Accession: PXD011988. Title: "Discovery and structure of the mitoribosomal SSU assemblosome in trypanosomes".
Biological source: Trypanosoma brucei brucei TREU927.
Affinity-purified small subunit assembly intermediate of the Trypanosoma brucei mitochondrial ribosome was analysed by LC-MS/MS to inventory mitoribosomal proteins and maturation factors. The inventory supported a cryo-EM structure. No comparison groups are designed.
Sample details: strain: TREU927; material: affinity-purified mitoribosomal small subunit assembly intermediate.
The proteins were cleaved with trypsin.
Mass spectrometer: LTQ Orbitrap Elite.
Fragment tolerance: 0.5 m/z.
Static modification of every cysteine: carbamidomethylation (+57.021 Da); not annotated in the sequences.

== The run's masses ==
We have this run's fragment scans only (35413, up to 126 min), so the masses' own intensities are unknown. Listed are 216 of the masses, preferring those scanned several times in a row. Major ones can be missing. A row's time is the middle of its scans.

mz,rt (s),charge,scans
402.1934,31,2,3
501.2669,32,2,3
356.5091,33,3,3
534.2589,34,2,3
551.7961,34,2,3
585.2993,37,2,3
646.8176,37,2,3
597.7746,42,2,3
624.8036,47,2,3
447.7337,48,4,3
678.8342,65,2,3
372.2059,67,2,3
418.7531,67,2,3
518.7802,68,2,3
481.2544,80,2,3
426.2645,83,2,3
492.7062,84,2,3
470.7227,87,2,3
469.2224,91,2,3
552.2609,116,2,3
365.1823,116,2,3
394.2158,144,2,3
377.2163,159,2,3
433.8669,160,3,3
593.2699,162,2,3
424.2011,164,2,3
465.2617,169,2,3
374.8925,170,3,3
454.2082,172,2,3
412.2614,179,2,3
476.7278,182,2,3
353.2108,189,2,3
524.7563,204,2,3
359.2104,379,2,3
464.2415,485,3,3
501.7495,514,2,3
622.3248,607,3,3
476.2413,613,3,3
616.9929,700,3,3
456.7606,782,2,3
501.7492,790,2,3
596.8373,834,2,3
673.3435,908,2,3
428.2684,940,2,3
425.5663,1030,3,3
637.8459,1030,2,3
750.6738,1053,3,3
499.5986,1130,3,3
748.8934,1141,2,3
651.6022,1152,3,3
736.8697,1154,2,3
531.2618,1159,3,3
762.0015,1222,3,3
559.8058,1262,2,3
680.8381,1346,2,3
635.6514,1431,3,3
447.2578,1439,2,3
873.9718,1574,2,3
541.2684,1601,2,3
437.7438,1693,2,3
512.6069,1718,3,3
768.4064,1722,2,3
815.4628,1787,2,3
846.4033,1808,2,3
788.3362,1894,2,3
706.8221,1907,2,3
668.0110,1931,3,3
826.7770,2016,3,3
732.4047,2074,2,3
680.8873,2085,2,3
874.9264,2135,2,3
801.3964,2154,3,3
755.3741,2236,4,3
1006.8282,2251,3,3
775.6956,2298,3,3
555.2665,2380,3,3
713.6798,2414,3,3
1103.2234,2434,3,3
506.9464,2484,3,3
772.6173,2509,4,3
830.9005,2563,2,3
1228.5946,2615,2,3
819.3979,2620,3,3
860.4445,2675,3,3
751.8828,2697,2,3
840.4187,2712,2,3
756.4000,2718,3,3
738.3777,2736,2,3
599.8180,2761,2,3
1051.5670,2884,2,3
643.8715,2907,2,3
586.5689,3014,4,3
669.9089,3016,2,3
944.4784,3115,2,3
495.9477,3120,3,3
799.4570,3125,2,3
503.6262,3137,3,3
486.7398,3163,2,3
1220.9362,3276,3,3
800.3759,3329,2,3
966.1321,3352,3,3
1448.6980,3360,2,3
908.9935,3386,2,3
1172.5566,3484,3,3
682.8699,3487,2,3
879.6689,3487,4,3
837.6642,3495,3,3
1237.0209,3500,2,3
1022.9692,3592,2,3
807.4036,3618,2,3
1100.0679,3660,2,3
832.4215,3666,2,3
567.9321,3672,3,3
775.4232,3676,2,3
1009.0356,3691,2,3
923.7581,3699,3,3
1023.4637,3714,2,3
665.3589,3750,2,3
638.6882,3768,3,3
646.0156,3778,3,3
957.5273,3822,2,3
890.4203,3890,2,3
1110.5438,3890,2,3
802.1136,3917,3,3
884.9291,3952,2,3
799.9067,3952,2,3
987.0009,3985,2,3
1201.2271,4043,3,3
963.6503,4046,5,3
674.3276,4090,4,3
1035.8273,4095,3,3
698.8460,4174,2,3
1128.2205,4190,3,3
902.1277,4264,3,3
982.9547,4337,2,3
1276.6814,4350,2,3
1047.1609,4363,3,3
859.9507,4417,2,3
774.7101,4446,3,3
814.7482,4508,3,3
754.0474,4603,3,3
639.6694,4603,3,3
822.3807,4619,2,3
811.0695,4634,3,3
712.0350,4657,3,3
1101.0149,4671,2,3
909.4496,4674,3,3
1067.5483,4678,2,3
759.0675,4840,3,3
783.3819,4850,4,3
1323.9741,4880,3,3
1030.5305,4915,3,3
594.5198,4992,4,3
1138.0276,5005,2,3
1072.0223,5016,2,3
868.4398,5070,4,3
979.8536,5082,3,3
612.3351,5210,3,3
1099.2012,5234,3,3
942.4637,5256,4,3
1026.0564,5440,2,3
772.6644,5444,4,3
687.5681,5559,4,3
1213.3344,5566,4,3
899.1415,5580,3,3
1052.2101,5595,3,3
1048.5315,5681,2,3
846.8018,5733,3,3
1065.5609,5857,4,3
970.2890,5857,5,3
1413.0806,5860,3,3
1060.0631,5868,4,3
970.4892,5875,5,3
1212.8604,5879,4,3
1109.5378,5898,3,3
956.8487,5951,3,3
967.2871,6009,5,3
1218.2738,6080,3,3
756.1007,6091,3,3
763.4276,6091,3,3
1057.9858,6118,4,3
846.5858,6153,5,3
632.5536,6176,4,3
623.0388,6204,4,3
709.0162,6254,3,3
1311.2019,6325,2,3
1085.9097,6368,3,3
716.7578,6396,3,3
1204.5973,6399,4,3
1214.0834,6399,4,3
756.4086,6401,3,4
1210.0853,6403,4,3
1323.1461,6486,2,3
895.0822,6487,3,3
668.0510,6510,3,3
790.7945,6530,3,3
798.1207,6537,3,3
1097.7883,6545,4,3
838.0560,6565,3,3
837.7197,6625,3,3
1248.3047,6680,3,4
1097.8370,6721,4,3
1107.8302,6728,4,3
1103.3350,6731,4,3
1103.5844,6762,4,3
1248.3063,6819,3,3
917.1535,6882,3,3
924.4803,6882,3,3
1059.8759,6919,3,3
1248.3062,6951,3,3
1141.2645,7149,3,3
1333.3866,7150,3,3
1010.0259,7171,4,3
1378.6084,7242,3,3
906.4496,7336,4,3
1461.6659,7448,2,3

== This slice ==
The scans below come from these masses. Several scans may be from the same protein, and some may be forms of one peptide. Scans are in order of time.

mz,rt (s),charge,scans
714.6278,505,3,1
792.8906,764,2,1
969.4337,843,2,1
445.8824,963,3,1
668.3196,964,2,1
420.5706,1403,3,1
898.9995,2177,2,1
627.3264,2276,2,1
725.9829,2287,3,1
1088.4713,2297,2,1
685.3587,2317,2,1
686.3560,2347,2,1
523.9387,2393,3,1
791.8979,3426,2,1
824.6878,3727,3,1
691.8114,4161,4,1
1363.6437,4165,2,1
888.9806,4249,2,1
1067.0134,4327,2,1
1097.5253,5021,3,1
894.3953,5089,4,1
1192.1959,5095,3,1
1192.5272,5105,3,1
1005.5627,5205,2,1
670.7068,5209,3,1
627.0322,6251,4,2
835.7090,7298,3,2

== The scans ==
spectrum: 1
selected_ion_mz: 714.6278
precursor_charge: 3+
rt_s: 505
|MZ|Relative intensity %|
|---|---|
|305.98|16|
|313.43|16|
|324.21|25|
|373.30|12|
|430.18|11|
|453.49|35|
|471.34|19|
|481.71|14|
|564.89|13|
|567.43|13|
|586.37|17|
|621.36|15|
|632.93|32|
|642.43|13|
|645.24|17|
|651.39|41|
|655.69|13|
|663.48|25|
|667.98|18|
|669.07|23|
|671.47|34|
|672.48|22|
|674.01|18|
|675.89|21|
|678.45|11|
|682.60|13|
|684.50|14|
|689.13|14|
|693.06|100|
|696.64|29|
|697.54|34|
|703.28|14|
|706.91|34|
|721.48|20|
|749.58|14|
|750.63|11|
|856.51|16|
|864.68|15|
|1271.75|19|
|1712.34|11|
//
Ranked matches: unknown

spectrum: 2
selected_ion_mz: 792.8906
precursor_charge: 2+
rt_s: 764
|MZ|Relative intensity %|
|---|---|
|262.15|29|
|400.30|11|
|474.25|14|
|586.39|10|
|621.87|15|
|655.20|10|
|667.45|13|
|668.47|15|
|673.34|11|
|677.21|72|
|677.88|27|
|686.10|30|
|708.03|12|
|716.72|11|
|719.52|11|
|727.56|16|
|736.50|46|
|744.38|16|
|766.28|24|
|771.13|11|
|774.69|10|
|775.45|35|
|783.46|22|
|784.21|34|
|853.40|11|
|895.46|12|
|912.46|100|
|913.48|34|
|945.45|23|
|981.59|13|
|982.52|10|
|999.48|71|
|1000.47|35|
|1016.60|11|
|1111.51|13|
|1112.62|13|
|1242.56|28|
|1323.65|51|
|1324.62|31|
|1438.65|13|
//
Ranked matches: {"ITQGWSPANRPDDK": 0.99}
From: Uncharacterized protein (Tb11.01.2650, Q383J1)
Fragment annotation: 262.15 is y2; 400.30 is b4; 474.25 is y4; 586.39 is b5; 621.87 is y11++; 655.20 is b6-H2O; 673.34 is b6; 686.10 is y12++; 727.56 is y13-H2O++; 736.50 is y13++; 744.38 is y6; 784.21 is precursor-H2O++; 895.46 is y8-NH3; 912.46 is y8; 913.48 is y8 13C; 999.48 is y9; 1000.47 is y9 13C; 1111.51 is b10; 1242.56 is y11; 1323.65 is b12; 1324.62 is b12 13C; 1438.65 is b13

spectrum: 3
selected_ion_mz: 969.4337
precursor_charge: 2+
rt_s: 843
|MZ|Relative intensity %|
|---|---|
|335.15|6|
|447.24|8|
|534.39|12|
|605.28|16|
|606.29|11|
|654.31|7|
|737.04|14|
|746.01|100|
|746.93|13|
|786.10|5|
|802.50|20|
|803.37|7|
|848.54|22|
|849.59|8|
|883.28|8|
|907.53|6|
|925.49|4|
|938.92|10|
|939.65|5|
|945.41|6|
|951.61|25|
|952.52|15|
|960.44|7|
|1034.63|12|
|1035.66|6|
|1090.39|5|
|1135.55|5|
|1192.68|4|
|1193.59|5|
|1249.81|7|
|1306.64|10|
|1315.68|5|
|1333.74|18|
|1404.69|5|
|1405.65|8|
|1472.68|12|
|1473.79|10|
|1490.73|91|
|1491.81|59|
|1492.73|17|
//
Ranked matches: {"SSCIPSGGGTADSGVASGQSR": 0.99}
From: Uncharacterized protein (Tb10.26.0530, Q389J8)
Fragment annotation: 335.15 is b3; 447.24 is y4; 534.39 is y5; 605.28 is y6; 737.04 is y17-H2O++; 746.01 is y17++; 802.50 is y18++; 848.54 is y9; 849.59 is y9 13C; 945.41 is y10-H2O; 960.44 is precursor-H2O++; 1034.63 is y11; 1035.66 is y11 13C; 1090.39 is b12; 1135.55 is y12; 1192.68 is y13; 1249.81 is y14; 1306.64 is y15; 1315.68 is b15-H2O; 1333.74 is b15; 1404.69 is b16; 1472.68 is y17-H2O; 1490.73 is y17

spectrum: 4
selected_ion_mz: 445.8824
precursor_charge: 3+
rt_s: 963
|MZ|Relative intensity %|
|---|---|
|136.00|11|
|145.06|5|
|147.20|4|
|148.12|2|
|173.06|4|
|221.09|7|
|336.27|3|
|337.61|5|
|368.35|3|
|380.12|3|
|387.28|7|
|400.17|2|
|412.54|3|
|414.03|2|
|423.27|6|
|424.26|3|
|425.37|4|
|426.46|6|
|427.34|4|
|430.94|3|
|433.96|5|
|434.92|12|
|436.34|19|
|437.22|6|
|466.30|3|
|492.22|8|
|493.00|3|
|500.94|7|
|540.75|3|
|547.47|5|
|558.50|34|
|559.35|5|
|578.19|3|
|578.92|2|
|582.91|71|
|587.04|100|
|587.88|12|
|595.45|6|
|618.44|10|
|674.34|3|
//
Ranked matches: {"YGDQVVHFQDK": 0.99}
From: Uncharacterized protein (Tb11.01.2650, Q383J1)
Fragment annotation: 136.00 is imm Y; 147.20 is y1; 221.09 is b2; 336.27 is b3; 387.28 is y6++; 400.17 is b7++; 436.34 is a4 or y7++; 492.22 is y8-NH3++ or y8-H2O++; 500.94 is y8++; 558.50 is y9++; 587.04 is y10++; 595.45 is b10++; 674.34 is y5

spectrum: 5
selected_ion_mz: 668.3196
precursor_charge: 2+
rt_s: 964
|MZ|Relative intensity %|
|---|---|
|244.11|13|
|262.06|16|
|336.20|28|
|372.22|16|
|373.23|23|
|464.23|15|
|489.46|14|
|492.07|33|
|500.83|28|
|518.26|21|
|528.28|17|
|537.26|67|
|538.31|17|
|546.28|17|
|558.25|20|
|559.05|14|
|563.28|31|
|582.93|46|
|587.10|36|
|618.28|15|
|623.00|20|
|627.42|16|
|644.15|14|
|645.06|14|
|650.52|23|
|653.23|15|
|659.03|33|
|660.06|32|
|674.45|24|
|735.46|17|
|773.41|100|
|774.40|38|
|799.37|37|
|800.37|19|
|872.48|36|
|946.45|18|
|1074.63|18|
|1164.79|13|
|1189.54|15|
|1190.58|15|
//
Same neutral mass as scan 4, in a different charge state and at about the same time. The peaks in common include that scan's b3, y5, y8++, y9++ and y10++.
Ranked matches: {"YGDQVVHFQDK": 0.99}
From: Uncharacterized protein (Tb11.01.2650, Q383J1)
Fragment annotation: 244.11 is y2-H2O; 262.06 is y2; 336.20 is b3; 372.22 is y3-H2O; 373.23 is y3-NH3; 464.23 is b4; 500.83 is y8++; 537.26 is y4; 538.31 is y4 13C; 546.28 is b5-NH3; 558.25 is y9++; 563.28 is b5; 587.10 is y10++; 659.03 is precursor-H2O++; 674.45 is y5; 773.41 is y6; 774.40 is y6 13C; 799.37 is b7; 800.37 is b7 13C; 872.48 is y7; 946.45 is b8; 1074.63 is b9; 1189.54 is b10

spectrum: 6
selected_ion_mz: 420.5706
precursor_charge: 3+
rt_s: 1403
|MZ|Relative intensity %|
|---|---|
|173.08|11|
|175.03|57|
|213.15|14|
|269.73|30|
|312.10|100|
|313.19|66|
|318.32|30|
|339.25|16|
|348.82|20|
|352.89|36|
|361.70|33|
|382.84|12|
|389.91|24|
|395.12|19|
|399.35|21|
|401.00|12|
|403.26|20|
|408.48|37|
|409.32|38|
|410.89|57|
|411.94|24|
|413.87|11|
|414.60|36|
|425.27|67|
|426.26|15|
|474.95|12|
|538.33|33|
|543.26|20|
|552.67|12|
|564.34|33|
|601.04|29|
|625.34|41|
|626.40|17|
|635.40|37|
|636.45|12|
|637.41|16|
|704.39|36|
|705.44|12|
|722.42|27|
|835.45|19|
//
Ranked matches: {"RPYFASLLHR": 0.99}
From: Uncharacterized protein (Tb11.01.2650, Q383J1)
Fragment annotation: 175.03 is y1; 213.15 is y3++; 269.73 is y4++; 312.10 is y2; 318.32 is b5++; 348.82 is y6++; 352.89 is b6-H2O++; 361.70 is b6++; 399.35 is b3-H2O; 409.32 is b7-H2O++; 414.60 is precursor-H2O+++; 425.27 is y3; 426.26 is y3 13C; 474.95 is b8++; 538.33 is y4; 543.26 is b9++ or y9-H2O++; 552.67 is y9++; 564.34 is b4; 625.34 is y5; 626.40 is y5 13C; 635.40 is b5; 636.45 is b5 13C; 722.42 is b6; 835.45 is b7

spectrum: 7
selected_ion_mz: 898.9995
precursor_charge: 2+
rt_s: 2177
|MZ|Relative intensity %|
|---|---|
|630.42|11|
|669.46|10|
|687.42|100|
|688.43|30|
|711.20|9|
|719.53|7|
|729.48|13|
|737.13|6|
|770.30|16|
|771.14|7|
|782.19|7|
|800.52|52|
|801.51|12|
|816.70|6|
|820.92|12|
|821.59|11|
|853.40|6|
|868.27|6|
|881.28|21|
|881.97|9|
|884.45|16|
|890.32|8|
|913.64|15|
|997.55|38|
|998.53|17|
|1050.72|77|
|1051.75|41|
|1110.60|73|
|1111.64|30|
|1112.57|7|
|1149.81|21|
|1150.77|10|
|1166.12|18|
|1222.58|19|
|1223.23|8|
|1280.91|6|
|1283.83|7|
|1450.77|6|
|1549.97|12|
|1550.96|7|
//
Ranked matches: {"GVTTGTMVHILPGSVVTK": 0.99}
From: Uncharacterized protein (Tb11.01.2650, Q383J1)
Fragment annotation: 630.42 is b7-H2O; 669.46 is y7-H2O; 687.42 is y7; 688.43 is y7 13C; 719.53 is a8; 729.48 is b8-H2O; 800.52 is y8; 801.51 is y8 13C; 820.92 is y16++; 884.45 is b9; 913.64 is y9; 997.55 is b10; 998.53 is b10 13C; 1050.72 is y10; 1051.75 is y10 13C; 1110.60 is b11; 1111.64 is b11 13C; 1149.81 is y11; 1150.77 is y11 13C; 1280.91 is y12; 1450.77 is b15; 1549.97 is b16; 1550.96 is b16 13C

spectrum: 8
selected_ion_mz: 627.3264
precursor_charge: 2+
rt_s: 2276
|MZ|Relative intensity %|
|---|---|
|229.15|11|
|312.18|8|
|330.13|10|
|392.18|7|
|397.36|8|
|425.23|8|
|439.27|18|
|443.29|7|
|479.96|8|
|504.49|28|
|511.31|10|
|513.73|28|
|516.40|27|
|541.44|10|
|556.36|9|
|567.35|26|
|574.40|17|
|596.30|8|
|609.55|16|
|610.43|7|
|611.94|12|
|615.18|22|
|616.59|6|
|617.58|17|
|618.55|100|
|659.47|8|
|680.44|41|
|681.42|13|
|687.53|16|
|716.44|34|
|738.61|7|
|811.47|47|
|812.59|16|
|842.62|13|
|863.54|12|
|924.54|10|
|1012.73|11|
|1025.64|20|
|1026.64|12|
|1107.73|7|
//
Ranked matches: {"LDTLMLQYEK": 0.99}
From: Uncharacterized protein (Tb11.01.2650, Q383J1)
Fragment annotation: 229.15 is b2; 312.18 is b3-H2O; 330.13 is b3; 425.23 is b4-H2O; 439.27 is y3; 443.29 is b4; 504.49 is y8-H2O++; 556.36 is b5-H2O; 567.35 is y4; 574.40 is b5; 618.55 is precursor-H2O++; 659.47 is a6; 680.44 is y5; 681.42 is y5 13C; 687.53 is b6; 811.47 is y6; 812.59 is y6 13C; 924.54 is y7; 1025.64 is y8; 1026.64 is y8 13C; 1107.73 is b9

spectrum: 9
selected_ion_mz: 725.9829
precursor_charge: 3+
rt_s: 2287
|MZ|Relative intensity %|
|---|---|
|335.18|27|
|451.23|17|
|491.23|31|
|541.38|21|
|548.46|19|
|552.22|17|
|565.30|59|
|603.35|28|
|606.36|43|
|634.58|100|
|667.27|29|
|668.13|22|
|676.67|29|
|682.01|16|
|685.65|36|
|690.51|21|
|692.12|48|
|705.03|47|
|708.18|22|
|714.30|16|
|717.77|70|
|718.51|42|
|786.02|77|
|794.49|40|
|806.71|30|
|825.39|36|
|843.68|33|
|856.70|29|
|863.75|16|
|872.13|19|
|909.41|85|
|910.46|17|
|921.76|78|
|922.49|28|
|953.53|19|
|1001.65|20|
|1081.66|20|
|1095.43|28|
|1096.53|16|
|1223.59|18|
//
Ranked matches: {"HEAINPYQQWDGMDGVCR": 0.99}
From: Uncharacterized protein (Tb11.01.2650, Q383J1)
Fragment annotation: 335.18 is y2; 451.23 is b4; 491.23 is y4; 541.38 is b9++; 548.46 is y9++; 565.30 is b5; 603.35 is y10-H2O++; 606.36 is y5; 634.58 is b10++; 667.27 is y11-H2O++; 676.67 is y11++; 692.12 is b11++; 786.02 is b13++; 794.49 is y7; 806.71 is y13++; 825.39 is b7; 843.68 is b14++; 872.13 is b15++; 909.41 is y8; 910.46 is y8 13C; 921.76 is b16++; 953.53 is b8; 1001.65 is b17++; 1081.66 is b9; 1095.43 is y9; 1096.53 is y9 13C; 1223.59 is y10

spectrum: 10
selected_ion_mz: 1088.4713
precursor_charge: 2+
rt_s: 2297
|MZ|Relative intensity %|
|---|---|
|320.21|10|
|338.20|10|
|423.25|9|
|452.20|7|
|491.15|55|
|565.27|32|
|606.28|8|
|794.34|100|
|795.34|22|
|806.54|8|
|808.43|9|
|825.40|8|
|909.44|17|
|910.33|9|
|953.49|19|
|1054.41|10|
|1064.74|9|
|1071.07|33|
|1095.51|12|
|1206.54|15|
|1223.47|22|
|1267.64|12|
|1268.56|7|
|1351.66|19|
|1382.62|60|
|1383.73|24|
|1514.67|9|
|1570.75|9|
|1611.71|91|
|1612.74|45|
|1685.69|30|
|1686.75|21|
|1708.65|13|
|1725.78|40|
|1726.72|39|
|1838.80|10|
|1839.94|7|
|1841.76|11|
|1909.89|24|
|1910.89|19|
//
Same neutral mass as scan 9, at another charge and at about the same time. Recurring here: scan 9's b8, y4, y5, y7, y8, y9, y10 and y13++.
Ranked matches: {"HEAINPYQQWDGMDGVCR": 0.99}
From: Uncharacterized protein (Tb11.01.2650, Q383J1)
Fragment annotation: 320.21 is b3-H2O; 338.20 is b3; 423.25 is a4; 491.15 is y4; 565.27 is b5; 606.28 is y5; 794.34 is y7; 795.34 is y7 13C; 806.54 is y13++; 808.43 is b7-NH3; 825.40 is b7; 909.44 is y8; 910.33 is y8 13C; 953.49 is b8; 1095.51 is y9; 1206.54 is y10-NH3; 1223.47 is y10; 1267.64 is b10; 1268.56 is b10 13C; 1351.66 is y11; 1382.62 is b11; 1383.73 is b11 13C; 1514.67 is y12; 1570.75 is b13; 1611.71 is y13; 1612.74 is y13 13C; 1685.69 is b14; 1686.75 is b14 13C; 1708.65 is y14-NH3; 1725.78 is y14; 1726.72 is y14 13C; 1838.80 is y15; 1839.94 is y15 13C; 1841.76 is b16; 1909.89 is y16; 1910.89 is y16 13C

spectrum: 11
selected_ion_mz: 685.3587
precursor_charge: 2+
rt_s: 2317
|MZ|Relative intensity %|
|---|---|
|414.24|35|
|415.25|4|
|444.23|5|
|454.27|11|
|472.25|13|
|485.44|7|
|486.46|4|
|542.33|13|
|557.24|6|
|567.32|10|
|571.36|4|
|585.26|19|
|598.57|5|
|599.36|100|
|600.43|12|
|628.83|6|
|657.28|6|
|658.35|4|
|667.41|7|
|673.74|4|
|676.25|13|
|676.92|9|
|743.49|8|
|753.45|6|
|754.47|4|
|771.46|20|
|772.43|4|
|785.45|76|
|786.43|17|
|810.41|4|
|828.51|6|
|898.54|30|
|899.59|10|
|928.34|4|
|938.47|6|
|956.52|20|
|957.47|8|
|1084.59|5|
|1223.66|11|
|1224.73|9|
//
Ranked matches: {"IGDGELWGGAPAVK": 0.99}
From: Uncharacterized protein (Tb11.01.2650, Q383J1)
Fragment annotation: 414.24 is y4; 415.25 is y4 13C; 444.23 is a5; 454.27 is b5-H2O; 472.25 is b5; 485.44 is y5; 542.33 is y6; 557.24 is a6; 567.32 is b6-H2O; 585.26 is b6; 599.36 is y7; 600.43 is y7 13C; 628.83 is y13++; 676.25 is precursor-H2O++; 743.49 is a7; 753.45 is b7-H2O; 771.46 is b7; 772.43 is b7 13C; 785.45 is y8; 786.43 is y8 13C; 810.41 is b8-H2O; 828.51 is b8; 898.54 is y9; 899.59 is y9 13C; 938.47 is b10-H2O; 956.52 is b10; 957.47 is b10 13C; 1084.59 is y11; 1223.66 is b13; 1224.73 is b13 13C

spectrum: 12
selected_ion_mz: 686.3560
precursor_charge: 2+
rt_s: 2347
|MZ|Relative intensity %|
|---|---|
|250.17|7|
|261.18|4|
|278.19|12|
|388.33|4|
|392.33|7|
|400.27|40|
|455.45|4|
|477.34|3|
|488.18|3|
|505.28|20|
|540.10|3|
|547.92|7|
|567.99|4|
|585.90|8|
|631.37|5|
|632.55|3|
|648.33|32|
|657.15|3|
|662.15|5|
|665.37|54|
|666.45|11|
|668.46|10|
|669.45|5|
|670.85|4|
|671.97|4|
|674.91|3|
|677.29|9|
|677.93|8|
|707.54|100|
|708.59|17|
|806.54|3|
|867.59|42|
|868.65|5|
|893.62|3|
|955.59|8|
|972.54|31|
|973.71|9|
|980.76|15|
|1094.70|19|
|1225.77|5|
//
Ranked matches: {"NYNLCPPLPGVK": 0.99}
From: Uncharacterized protein (Tb11.01.2650, Q383J1)
Fragment annotation: 250.17 is a2; 261.18 is b2-NH3; 278.19 is b2; 392.33 is b3; 400.27 is y4; 477.34 is a4; 488.18 is b4-NH3; 505.28 is b4; 547.92 is y10++; 648.33 is b5-NH3; 665.37 is b5; 666.45 is b5 13C; 677.29 is precursor-H2O++; 707.54 is y7; 708.59 is y7 13C; 867.59 is y8; 868.65 is y8 13C; 955.59 is b8-NH3; 972.54 is b8; 973.71 is b8 13C; 980.76 is y9; 1094.70 is y10; 1225.77 is b11

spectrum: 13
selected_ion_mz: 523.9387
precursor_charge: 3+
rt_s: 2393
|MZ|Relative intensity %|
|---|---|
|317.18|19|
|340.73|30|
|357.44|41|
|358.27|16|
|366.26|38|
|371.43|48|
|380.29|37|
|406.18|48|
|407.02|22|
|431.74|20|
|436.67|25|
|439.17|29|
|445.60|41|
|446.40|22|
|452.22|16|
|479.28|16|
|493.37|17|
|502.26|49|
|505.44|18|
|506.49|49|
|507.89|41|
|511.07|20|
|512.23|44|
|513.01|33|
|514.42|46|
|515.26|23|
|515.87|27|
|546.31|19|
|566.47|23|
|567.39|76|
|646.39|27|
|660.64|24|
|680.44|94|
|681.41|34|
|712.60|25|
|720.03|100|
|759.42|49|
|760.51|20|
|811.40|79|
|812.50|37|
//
Compared with scan 8, this peptide measures about 316.16 Da heavier. The peaks in common include scan 8's y3, y4, y5 and y6. Shifted by that mass: that scan's b3 to 646.39 (b6 here), b4 to 759.42 (b7 here).
Ranked matches: {"MGKLDTLMLQYEK": 0.99}
From: Uncharacterized protein (Tb11.01.2650, Q383J1)
Fragment annotation: 317.18 is b3; 340.73 is y5++; 380.29 is b7++; 406.18 is y6++; 439.17 is y3; 493.37 is b9-H2O++; 502.26 is b9++; 566.47 is b10++; 567.39 is y4; 646.39 is b6; 680.44 is y5; 681.41 is y5 13C; 712.60 is b12++; 720.03 is y12++; 759.42 is b7; 760.51 is b7 13C; 811.40 is y6; 812.50 is y6 13C

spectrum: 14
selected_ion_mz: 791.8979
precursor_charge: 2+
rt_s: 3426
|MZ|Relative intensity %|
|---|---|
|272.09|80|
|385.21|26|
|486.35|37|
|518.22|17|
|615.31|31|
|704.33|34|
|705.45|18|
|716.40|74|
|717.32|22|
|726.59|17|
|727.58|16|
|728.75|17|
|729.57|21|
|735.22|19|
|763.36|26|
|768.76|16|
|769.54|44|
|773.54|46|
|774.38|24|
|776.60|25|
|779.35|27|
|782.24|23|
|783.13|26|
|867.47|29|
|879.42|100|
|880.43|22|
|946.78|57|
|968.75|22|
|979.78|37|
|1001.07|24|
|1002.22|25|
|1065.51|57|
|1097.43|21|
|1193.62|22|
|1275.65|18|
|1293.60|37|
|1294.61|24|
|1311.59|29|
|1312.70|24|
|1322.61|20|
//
Ranked matches: {"LFEQWYTETIPR": 0.99}
From: Exonuclease domain-containing protein (Tb03.5L5.80, Q580W2)
Fragment annotation: 272.09 is y2; 385.21 is y3; 486.35 is y4; 518.22 is b4; 615.31 is y5; 704.33 is b5; 705.45 is b5 13C; 716.40 is y6; 717.32 is y6 13C; 783.13 is precursor-H2O++; 867.47 is b6; 879.42 is y7; 880.43 is y7 13C; 1065.51 is y8; 1097.43 is b8; 1193.62 is y9; 1293.60 is b10-H2O; 1311.59 is b10; 1312.70 is b10 13C; 1322.61 is y10

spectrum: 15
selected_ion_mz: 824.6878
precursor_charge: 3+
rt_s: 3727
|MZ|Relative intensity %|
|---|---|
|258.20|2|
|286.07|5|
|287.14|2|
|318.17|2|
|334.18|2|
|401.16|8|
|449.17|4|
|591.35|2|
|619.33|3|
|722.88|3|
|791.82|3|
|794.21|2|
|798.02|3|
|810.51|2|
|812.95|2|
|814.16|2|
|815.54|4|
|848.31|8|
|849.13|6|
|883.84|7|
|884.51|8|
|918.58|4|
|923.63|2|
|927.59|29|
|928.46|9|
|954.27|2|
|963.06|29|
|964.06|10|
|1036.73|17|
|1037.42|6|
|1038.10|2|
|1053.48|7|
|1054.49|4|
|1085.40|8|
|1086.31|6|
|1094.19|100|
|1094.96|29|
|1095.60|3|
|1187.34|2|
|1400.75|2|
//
Ranked matches: {"VWDFASATNWFCESCNHVNK": 0.90}
From: RanBP2-type domain-containing protein (Tb10.70.6720, Q38CA6)
Fragment annotation: 258.20 is a2; 286.07 is b2; 401.16 is b3; 591.35 is a5; 619.33 is b5; 791.82 is y19+++; 798.02 is y12++; 848.31 is y13++; 883.84 is y14++; 918.58 is y15-H2O++; 927.59 is y15++; 963.06 is y16++; 1036.73 is y17++; 1085.40 is y18-NH3++ or y18-H2O++; 1094.19 is y18++; 1187.34 is y19++

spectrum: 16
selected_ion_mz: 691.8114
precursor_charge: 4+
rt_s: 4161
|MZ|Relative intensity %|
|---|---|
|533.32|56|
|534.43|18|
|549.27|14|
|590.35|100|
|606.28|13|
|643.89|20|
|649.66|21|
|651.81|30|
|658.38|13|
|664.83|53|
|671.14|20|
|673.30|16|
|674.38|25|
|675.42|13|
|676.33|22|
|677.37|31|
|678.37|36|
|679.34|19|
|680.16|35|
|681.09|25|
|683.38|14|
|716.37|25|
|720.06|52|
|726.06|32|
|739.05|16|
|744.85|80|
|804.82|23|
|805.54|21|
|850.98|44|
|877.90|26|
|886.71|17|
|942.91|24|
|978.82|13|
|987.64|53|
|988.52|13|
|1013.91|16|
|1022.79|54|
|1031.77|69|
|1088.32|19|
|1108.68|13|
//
Ranked matches: {"IMQNTIIEPNCFLDSCSIGPFNR and a calcium ion in place of two protons (+37.947 Da), position not fixed by the fragments": 0.40}
From: Uncharacterized protein (Tb11.01.2650, Q383J1), if the peptide is right
Fragment annotation: 533.32 is y4; 534.43 is y4 13C; 590.35 is y5; 683.38 is b6-H2O; 726.06 is y12++; 1031.77 is b17++

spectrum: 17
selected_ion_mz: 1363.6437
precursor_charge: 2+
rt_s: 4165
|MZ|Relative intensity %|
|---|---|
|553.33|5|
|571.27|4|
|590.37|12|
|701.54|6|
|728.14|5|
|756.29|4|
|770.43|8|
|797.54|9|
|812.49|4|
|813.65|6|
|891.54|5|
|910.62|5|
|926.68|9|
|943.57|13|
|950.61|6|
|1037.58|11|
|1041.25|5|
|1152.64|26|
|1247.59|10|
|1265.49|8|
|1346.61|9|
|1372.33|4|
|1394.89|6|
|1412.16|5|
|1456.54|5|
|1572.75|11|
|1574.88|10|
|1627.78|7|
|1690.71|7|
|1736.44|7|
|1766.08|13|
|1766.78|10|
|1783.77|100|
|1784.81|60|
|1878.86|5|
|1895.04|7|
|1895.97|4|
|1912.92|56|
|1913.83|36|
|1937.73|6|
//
Ranked matches: {"IMQNTIIEPNCFLDSCSIGPFNR": 0.90}
From: Uncharacterized protein (Tb11.01.2650, Q383J1)
Fragment annotation: 571.27 is b5-NH3; 590.37 is y5; 701.54 is b6; 797.54 is b7-NH3; 926.68 is b8-NH3; 943.57 is b8; 950.61 is y8; 1037.58 is y9; 1152.64 is y10; 1247.59 is y11-H2O; 1265.49 is y11; 1572.75 is y13; 1574.88 is b13; 1766.78 is y15-NH3; 1783.77 is y15; 1784.81 is y15 13C; 1895.04 is y16-H2O; 1912.92 is y16; 1913.83 is y16 13C

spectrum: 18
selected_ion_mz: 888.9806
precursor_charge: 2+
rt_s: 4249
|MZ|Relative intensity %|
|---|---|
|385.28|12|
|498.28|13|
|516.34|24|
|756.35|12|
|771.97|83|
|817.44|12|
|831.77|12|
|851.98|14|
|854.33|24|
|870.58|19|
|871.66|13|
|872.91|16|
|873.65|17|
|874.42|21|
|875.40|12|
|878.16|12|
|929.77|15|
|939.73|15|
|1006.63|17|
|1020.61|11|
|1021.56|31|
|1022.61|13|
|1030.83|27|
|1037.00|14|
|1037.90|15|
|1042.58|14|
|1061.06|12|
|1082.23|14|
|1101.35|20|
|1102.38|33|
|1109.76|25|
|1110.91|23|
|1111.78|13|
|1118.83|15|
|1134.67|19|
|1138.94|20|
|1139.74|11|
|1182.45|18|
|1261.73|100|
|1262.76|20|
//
Ranked matches: {"SFPALPSAFALAGEVTAK": 0.60}
From: Uncharacterized protein (Tb11.55.0010, Q386Y4), if the peptide is right
Fragment annotation: 385.28 is b4-H2O; 498.28 is b5-H2O; 516.34 is b5; 771.97 is y16++; 1006.63 is y10; 1102.38 is b11; 1261.73 is y13; 1262.76 is y13 13C

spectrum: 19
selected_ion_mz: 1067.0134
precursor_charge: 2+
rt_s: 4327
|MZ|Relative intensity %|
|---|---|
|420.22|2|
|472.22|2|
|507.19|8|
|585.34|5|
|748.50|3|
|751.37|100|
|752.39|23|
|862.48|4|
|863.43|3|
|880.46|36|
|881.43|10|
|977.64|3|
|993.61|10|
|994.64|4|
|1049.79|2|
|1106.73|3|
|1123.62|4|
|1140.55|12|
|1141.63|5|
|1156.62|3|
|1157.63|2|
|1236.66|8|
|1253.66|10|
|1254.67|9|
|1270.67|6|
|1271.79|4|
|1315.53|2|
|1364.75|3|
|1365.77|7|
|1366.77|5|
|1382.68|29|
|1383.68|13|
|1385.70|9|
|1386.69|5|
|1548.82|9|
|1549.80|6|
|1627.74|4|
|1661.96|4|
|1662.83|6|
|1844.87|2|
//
Ranked matches: {"LMQVLYDNYLEPFSMNR": 0.99}
From: Uncharacterized protein (Tb11.01.2650, Q383J1)
Fragment annotation: 420.22 is y3; 472.22 is b4; 507.19 is y4; 585.34 is b5; 748.50 is b6; 751.37 is y6; 752.39 is y6 13C; 862.48 is y7-H2O; 880.46 is y7; 881.43 is y7 13C; 977.64 is b8; 993.61 is y8; 994.64 is y8 13C; 1123.62 is b9-NH3; 1140.55 is b9; 1141.63 is b9 13C; 1156.62 is y9; 1157.63 is y9 13C; 1236.66 is b10-NH3; 1253.66 is b10; 1254.67 is b10 13C; 1270.67 is y10; 1271.79 is y10 13C; 1364.75 is b11-H2O; 1365.77 is b11-NH3; 1366.77 is b11-NH3 13C; 1382.68 is b11; 1383.68 is b11 13C; 1385.70 is y11; 1386.69 is y11 13C; 1548.82 is y12; 1549.80 is y12 13C; 1844.87 is b15

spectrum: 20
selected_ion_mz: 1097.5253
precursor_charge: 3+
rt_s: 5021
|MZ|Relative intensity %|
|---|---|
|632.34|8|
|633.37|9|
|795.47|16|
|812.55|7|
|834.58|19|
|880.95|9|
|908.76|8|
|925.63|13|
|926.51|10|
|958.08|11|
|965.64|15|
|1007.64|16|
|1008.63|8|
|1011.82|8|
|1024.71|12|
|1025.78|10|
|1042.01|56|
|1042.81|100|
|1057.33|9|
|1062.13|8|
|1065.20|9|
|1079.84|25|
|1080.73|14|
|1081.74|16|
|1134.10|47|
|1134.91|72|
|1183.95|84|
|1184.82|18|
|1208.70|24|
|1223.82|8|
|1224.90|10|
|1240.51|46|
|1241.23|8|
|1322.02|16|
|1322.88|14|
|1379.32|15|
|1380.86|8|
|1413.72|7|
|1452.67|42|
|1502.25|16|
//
Ranked matches: {"AGCVFNYLVAIPLTDEFHYDMPNTALYR": 0.90}
From: Exonuclease domain-containing protein (Tb03.5L5.80, Q580W2)
Fragment annotation: 632.34 is b6-NH3; 795.47 is b7-NH3; 812.55 is b7; 834.58 is y7; 925.63 is b8; 965.64 is y8; 1007.64 is b9-NH3; 1008.63 is b9-NH3 13C; 1024.71 is b9 or b18++; 1042.01 is y17++; 1134.10 is y19++; 1183.95 is y20++; 1208.70 is b11; 1240.51 is y21++; 1322.02 is y22++; 1380.86 is y11; 1452.67 is y24++

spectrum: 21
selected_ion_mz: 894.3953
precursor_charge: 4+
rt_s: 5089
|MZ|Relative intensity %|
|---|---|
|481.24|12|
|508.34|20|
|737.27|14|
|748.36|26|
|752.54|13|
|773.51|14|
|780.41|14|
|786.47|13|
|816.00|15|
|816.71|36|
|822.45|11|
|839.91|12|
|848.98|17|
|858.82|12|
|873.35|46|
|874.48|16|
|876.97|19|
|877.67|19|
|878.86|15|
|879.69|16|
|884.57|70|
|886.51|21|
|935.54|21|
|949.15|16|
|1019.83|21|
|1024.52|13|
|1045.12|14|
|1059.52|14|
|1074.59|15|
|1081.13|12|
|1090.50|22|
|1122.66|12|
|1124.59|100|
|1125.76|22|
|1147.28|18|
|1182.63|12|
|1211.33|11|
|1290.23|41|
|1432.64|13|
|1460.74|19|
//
Ranked matches: {"LFAEHNNDSSDSDLHGTYMDITNIFNDFRW": 0.90}
From: Uncharacterized protein (Tb11.01.2650, Q383J1)
Fragment annotation: 508.34 is y3; 737.27 is y5; 773.51 is b14++; 786.47 is y12++; 822.45 is b22+++; 884.57 is y6; 1124.59 is b29+++; 1432.64 is b13

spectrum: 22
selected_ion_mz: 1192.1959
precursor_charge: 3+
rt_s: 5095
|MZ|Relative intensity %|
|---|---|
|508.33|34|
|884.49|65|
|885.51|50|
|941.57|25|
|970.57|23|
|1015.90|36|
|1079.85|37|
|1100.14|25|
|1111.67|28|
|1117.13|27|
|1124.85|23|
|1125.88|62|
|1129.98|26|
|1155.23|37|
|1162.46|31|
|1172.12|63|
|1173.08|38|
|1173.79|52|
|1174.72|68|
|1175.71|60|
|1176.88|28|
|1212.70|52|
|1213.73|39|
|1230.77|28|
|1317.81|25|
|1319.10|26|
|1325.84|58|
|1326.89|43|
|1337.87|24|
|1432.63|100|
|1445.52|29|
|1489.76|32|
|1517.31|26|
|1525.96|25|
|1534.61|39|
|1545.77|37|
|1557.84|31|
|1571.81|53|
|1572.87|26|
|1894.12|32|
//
Same neutral mass as scan 21, in a different charge state and at about the same time. Recurring here: that scan's b13, y3 and y6.
Ranked matches: {"LFAEHNNDSSDSDLHGTYMDITNIFNDFRW": 0.90}
From: Uncharacterized protein (Tb11.01.2650, Q383J1)
Fragment annotation: 508.33 is y3; 884.49 is y6; 941.57 is b8; 1015.90 is y16++; 1111.67 is y8; 1125.88 is b20++; 1129.98 is y18++; 1212.70 is y9; 1213.73 is y9 13C; 1230.77 is y20++; 1317.81 is y22++; 1325.84 is y10; 1326.89 is y10 13C; 1337.87 is b24-NH3++; 1432.63 is b13; 1525.96 is b27-NH3++; 1534.61 is b27++; 1545.77 is b14; 1557.84 is y26++; 1571.81 is y12; 1572.87 is y12 13C

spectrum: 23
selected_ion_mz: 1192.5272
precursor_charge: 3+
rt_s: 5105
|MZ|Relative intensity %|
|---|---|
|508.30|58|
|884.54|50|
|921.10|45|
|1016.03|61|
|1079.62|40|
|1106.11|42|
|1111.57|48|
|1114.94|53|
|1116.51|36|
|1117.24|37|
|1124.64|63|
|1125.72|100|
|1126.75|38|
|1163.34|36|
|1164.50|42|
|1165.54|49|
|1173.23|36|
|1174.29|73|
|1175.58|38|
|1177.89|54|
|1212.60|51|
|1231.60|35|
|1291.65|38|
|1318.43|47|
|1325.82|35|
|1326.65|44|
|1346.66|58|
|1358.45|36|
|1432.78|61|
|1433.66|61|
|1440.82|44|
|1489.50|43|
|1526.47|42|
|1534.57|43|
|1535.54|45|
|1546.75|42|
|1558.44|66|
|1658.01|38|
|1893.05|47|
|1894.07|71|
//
Relative to scan 22, this peptide measures about 0.99 Da heavier. Recurring here: that scan's b27++, y3, y6, y8, y9 and y10.
Ranked matches: {"LFAEHNN[Deamidated]DSSDSDLHGTYMDITNIFNDFRW": 0.55, "LFAEHN[Deamidated]NDSSDSDLHGTYMDITNIFNDFRW": 0.25}
The fragments leave the site open.
From: Uncharacterized protein (Tb11.01.2650, Q383J1), if the peptide is right
Fragment annotation (top candidate): 508.30 is y3; 884.54 is y6; 1106.11 is y28+++; 1111.57 is y8; 1116.51 is b10; 1124.64 is b29+++; 1173.23 is y19++; 1212.60 is y9; 1231.60 is b11; 1325.82 is y10; 1346.66 is b24++; 1432.78 is y24++; 1433.66 is b13; 1440.82 is y11; 1489.50 is y25++; 1534.57 is b27++; 1546.75 is b14; 1558.44 is y26++; 1893.05 is y15

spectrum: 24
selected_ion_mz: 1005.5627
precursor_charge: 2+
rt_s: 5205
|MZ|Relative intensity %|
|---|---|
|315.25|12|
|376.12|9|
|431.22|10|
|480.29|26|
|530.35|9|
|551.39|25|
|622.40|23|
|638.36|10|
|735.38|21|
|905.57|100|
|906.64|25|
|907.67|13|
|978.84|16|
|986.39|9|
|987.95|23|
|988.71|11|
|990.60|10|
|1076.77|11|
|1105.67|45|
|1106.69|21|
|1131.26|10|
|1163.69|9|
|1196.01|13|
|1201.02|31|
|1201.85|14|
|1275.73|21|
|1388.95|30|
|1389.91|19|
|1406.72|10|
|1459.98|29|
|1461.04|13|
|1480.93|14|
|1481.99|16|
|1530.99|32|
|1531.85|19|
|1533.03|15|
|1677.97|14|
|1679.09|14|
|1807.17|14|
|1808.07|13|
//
Ranked matches: {"IFLRPYDVASLLAAFEGK": 0.90}
From: Uncharacterized protein (Tb11.55.0010, Q386Y4)
Fragment annotation: 315.25 is y3-H2O; 480.29 is y4; 530.35 is b4; 551.39 is y5; 622.40 is y6; 735.38 is y7; 905.57 is b7; 906.64 is b7 13C; 1105.67 is y11; 1106.69 is y11 13C; 1275.73 is b11; 1388.95 is b12; 1389.91 is b12 13C; 1459.98 is b13; 1461.04 is b13 13C; 1480.93 is y14; 1530.99 is b14; 1531.85 is b14 13C; 1677.97 is b15; 1679.09 is b15 13C; 1807.17 is b16; 1808.07 is b16 13C

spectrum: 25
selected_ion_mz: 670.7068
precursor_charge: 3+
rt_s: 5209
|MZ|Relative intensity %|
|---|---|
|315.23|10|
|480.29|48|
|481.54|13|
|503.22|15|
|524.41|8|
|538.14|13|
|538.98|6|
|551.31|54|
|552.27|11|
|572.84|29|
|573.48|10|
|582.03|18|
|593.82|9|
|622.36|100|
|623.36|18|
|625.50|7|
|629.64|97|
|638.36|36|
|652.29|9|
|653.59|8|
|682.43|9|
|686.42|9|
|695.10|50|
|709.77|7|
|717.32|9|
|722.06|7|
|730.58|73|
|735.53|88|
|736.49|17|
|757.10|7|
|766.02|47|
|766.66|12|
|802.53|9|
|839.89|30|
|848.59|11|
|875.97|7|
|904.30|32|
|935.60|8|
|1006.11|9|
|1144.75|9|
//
Same neutral mass as scan 24, in a different charge state and at about the same time. Shared peaks include that scan's y4, y5, y6 and y7.
Ranked matches: {"IFLRPYDVASLLAAFEGK": 0.99}
From: Uncharacterized protein (Tb11.55.0010, Q386Y4)
Fragment annotation: 315.23 is y3-H2O; 480.29 is y4; 551.31 is y5; 552.27 is y5 13C; 572.84 is b10-H2O++; 582.03 is b10++; 622.36 is y6; 623.36 is y6 13C; 629.64 is b11-H2O++; 638.36 is b11++; 695.10 is b12++; 730.58 is b13++; 735.53 is y7; 736.49 is y7 13C; 757.10 is b14-H2O++; 766.02 is b14++; 839.89 is b15++; 848.59 is y8; 875.97 is y16++; 904.30 is b16++; 935.60 is y9; 1144.75 is b10-H2O

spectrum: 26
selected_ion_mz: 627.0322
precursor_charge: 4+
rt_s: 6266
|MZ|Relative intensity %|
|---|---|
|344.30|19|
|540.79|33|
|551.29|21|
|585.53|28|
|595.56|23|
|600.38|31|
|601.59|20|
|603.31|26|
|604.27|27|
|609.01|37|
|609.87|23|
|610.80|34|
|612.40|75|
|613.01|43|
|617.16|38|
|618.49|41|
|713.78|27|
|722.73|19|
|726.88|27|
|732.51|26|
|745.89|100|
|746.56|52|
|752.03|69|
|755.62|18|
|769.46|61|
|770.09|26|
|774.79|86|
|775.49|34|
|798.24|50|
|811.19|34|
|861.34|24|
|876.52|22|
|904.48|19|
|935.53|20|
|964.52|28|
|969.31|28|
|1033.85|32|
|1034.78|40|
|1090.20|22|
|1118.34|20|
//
Ranked matches: no confident match

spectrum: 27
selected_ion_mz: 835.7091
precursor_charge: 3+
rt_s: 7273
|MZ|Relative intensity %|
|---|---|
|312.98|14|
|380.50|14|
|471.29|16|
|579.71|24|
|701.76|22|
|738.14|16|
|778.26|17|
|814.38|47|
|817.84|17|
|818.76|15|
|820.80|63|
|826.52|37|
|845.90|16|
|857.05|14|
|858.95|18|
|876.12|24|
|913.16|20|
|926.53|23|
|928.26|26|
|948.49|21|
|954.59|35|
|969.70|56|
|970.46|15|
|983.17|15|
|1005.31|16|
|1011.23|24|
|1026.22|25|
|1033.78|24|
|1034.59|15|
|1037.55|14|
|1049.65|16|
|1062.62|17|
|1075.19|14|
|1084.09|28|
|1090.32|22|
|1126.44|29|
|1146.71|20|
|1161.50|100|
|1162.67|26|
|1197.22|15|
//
Ranked matches: no confident match

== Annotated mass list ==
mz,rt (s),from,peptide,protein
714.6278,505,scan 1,not assigned,-
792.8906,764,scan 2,ITQGWSPANRPDDK,Uncharacterized protein (Q383J1)
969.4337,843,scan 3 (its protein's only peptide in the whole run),SSCIPSGGGTADSGVASGQSR,Uncharacterized protein (Q389J8) (rests on one peptide)
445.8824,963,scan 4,YGDQVVHFQDK,Uncharacterized protein (Q383J1)
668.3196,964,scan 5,YGDQVVHFQDK,Uncharacterized protein (Q383J1)
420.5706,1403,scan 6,RPYFASLLHR,Uncharacterized protein (Q383J1)
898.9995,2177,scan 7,GVTTGTMVHILPGSVVTK,Uncharacterized protein (Q383J1)
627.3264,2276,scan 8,LDTLMLQYEK,Uncharacterized protein (Q383J1)
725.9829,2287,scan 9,HEAINPYQQWDGMDGVCR,Uncharacterized protein (Q383J1)
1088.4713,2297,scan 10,HEAINPYQQWDGMDGVCR,Uncharacterized protein (Q383J1)
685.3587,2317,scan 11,IGDGELWGGAPAVK,Uncharacterized protein (Q383J1)
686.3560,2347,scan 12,NYNLCPPLPGVK,Uncharacterized protein (Q383J1)
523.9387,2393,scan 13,MGKLDTLMLQYEK,Uncharacterized protein (Q383J1)
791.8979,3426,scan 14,LFEQWYTETIPR,Tb03.5L5.80
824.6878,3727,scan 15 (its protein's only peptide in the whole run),VWDFASATNWFCESCNHVNK,RanBP2-type domain-containing protein (Q38CA6) (rests on one peptide)
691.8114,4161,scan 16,"IMQNTIIEPNCFLDSCSIGPFNR and a calcium ion in place of two protons (+37.947 Da), position not fixed by the fragments (only a guess)","Uncharacterized protein (Q383J1), if the peptide is right"
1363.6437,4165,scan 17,IMQNTIIEPNCFLDSCSIGPFNR,Uncharacterized protein (Q383J1)
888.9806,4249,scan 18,SFPALPSAFALAGEVTAK (uncertain),"Uncharacterized protein (Q386Y4), if the peptide is right"
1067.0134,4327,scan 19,LMQVLYDNYLEPFSMNR,Uncharacterized protein (Q383J1)
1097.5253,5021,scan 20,AGCVFNYLVAIPLTDEFHYDMPNTALYR,Tb03.5L5.80
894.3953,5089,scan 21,LFAEHNNDSSDSDLHGTYMDITNIFNDFRW,Uncharacterized protein (Q383J1)
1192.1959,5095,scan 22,LFAEHNNDSSDSDLHGTYMDITNIFNDFRW,Uncharacterized protein (Q383J1)
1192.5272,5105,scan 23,LFAEHNN[Deamidated]DSSDSDLHGTYMDITNIFNDFRW (uncertain),"Uncharacterized protein (Q383J1), if the peptide is right"
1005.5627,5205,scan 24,IFLRPYDVASLLAAFEGK,Uncharacterized protein (Q386Y4)
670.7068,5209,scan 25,IFLRPYDVASLLAAFEGK,Uncharacterized protein (Q386Y4)
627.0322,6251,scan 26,not assigned,-
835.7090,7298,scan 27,not assigned,-

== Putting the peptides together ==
- Scans 2, 4, 5, 6, 7, 8, 9, 10, 11, 12, 13, 17, 19, 21 and 22: 12 peptides of Uncharacterized protein (Tb11.01.2650, Q383J1). These scans cover residues 147-163, 248-288, 298-315, 319-332, 343-352, 365-388 and 415-470 of its 470 residues. Scans 16 and 23 may belong here too.
- Scans 14 and 20: 2 peptides of Exonuclease domain-containing protein (Tb03.5L5.80, Q580W2). These scans cover residues 224-235 and 326-353 of its 452 residues.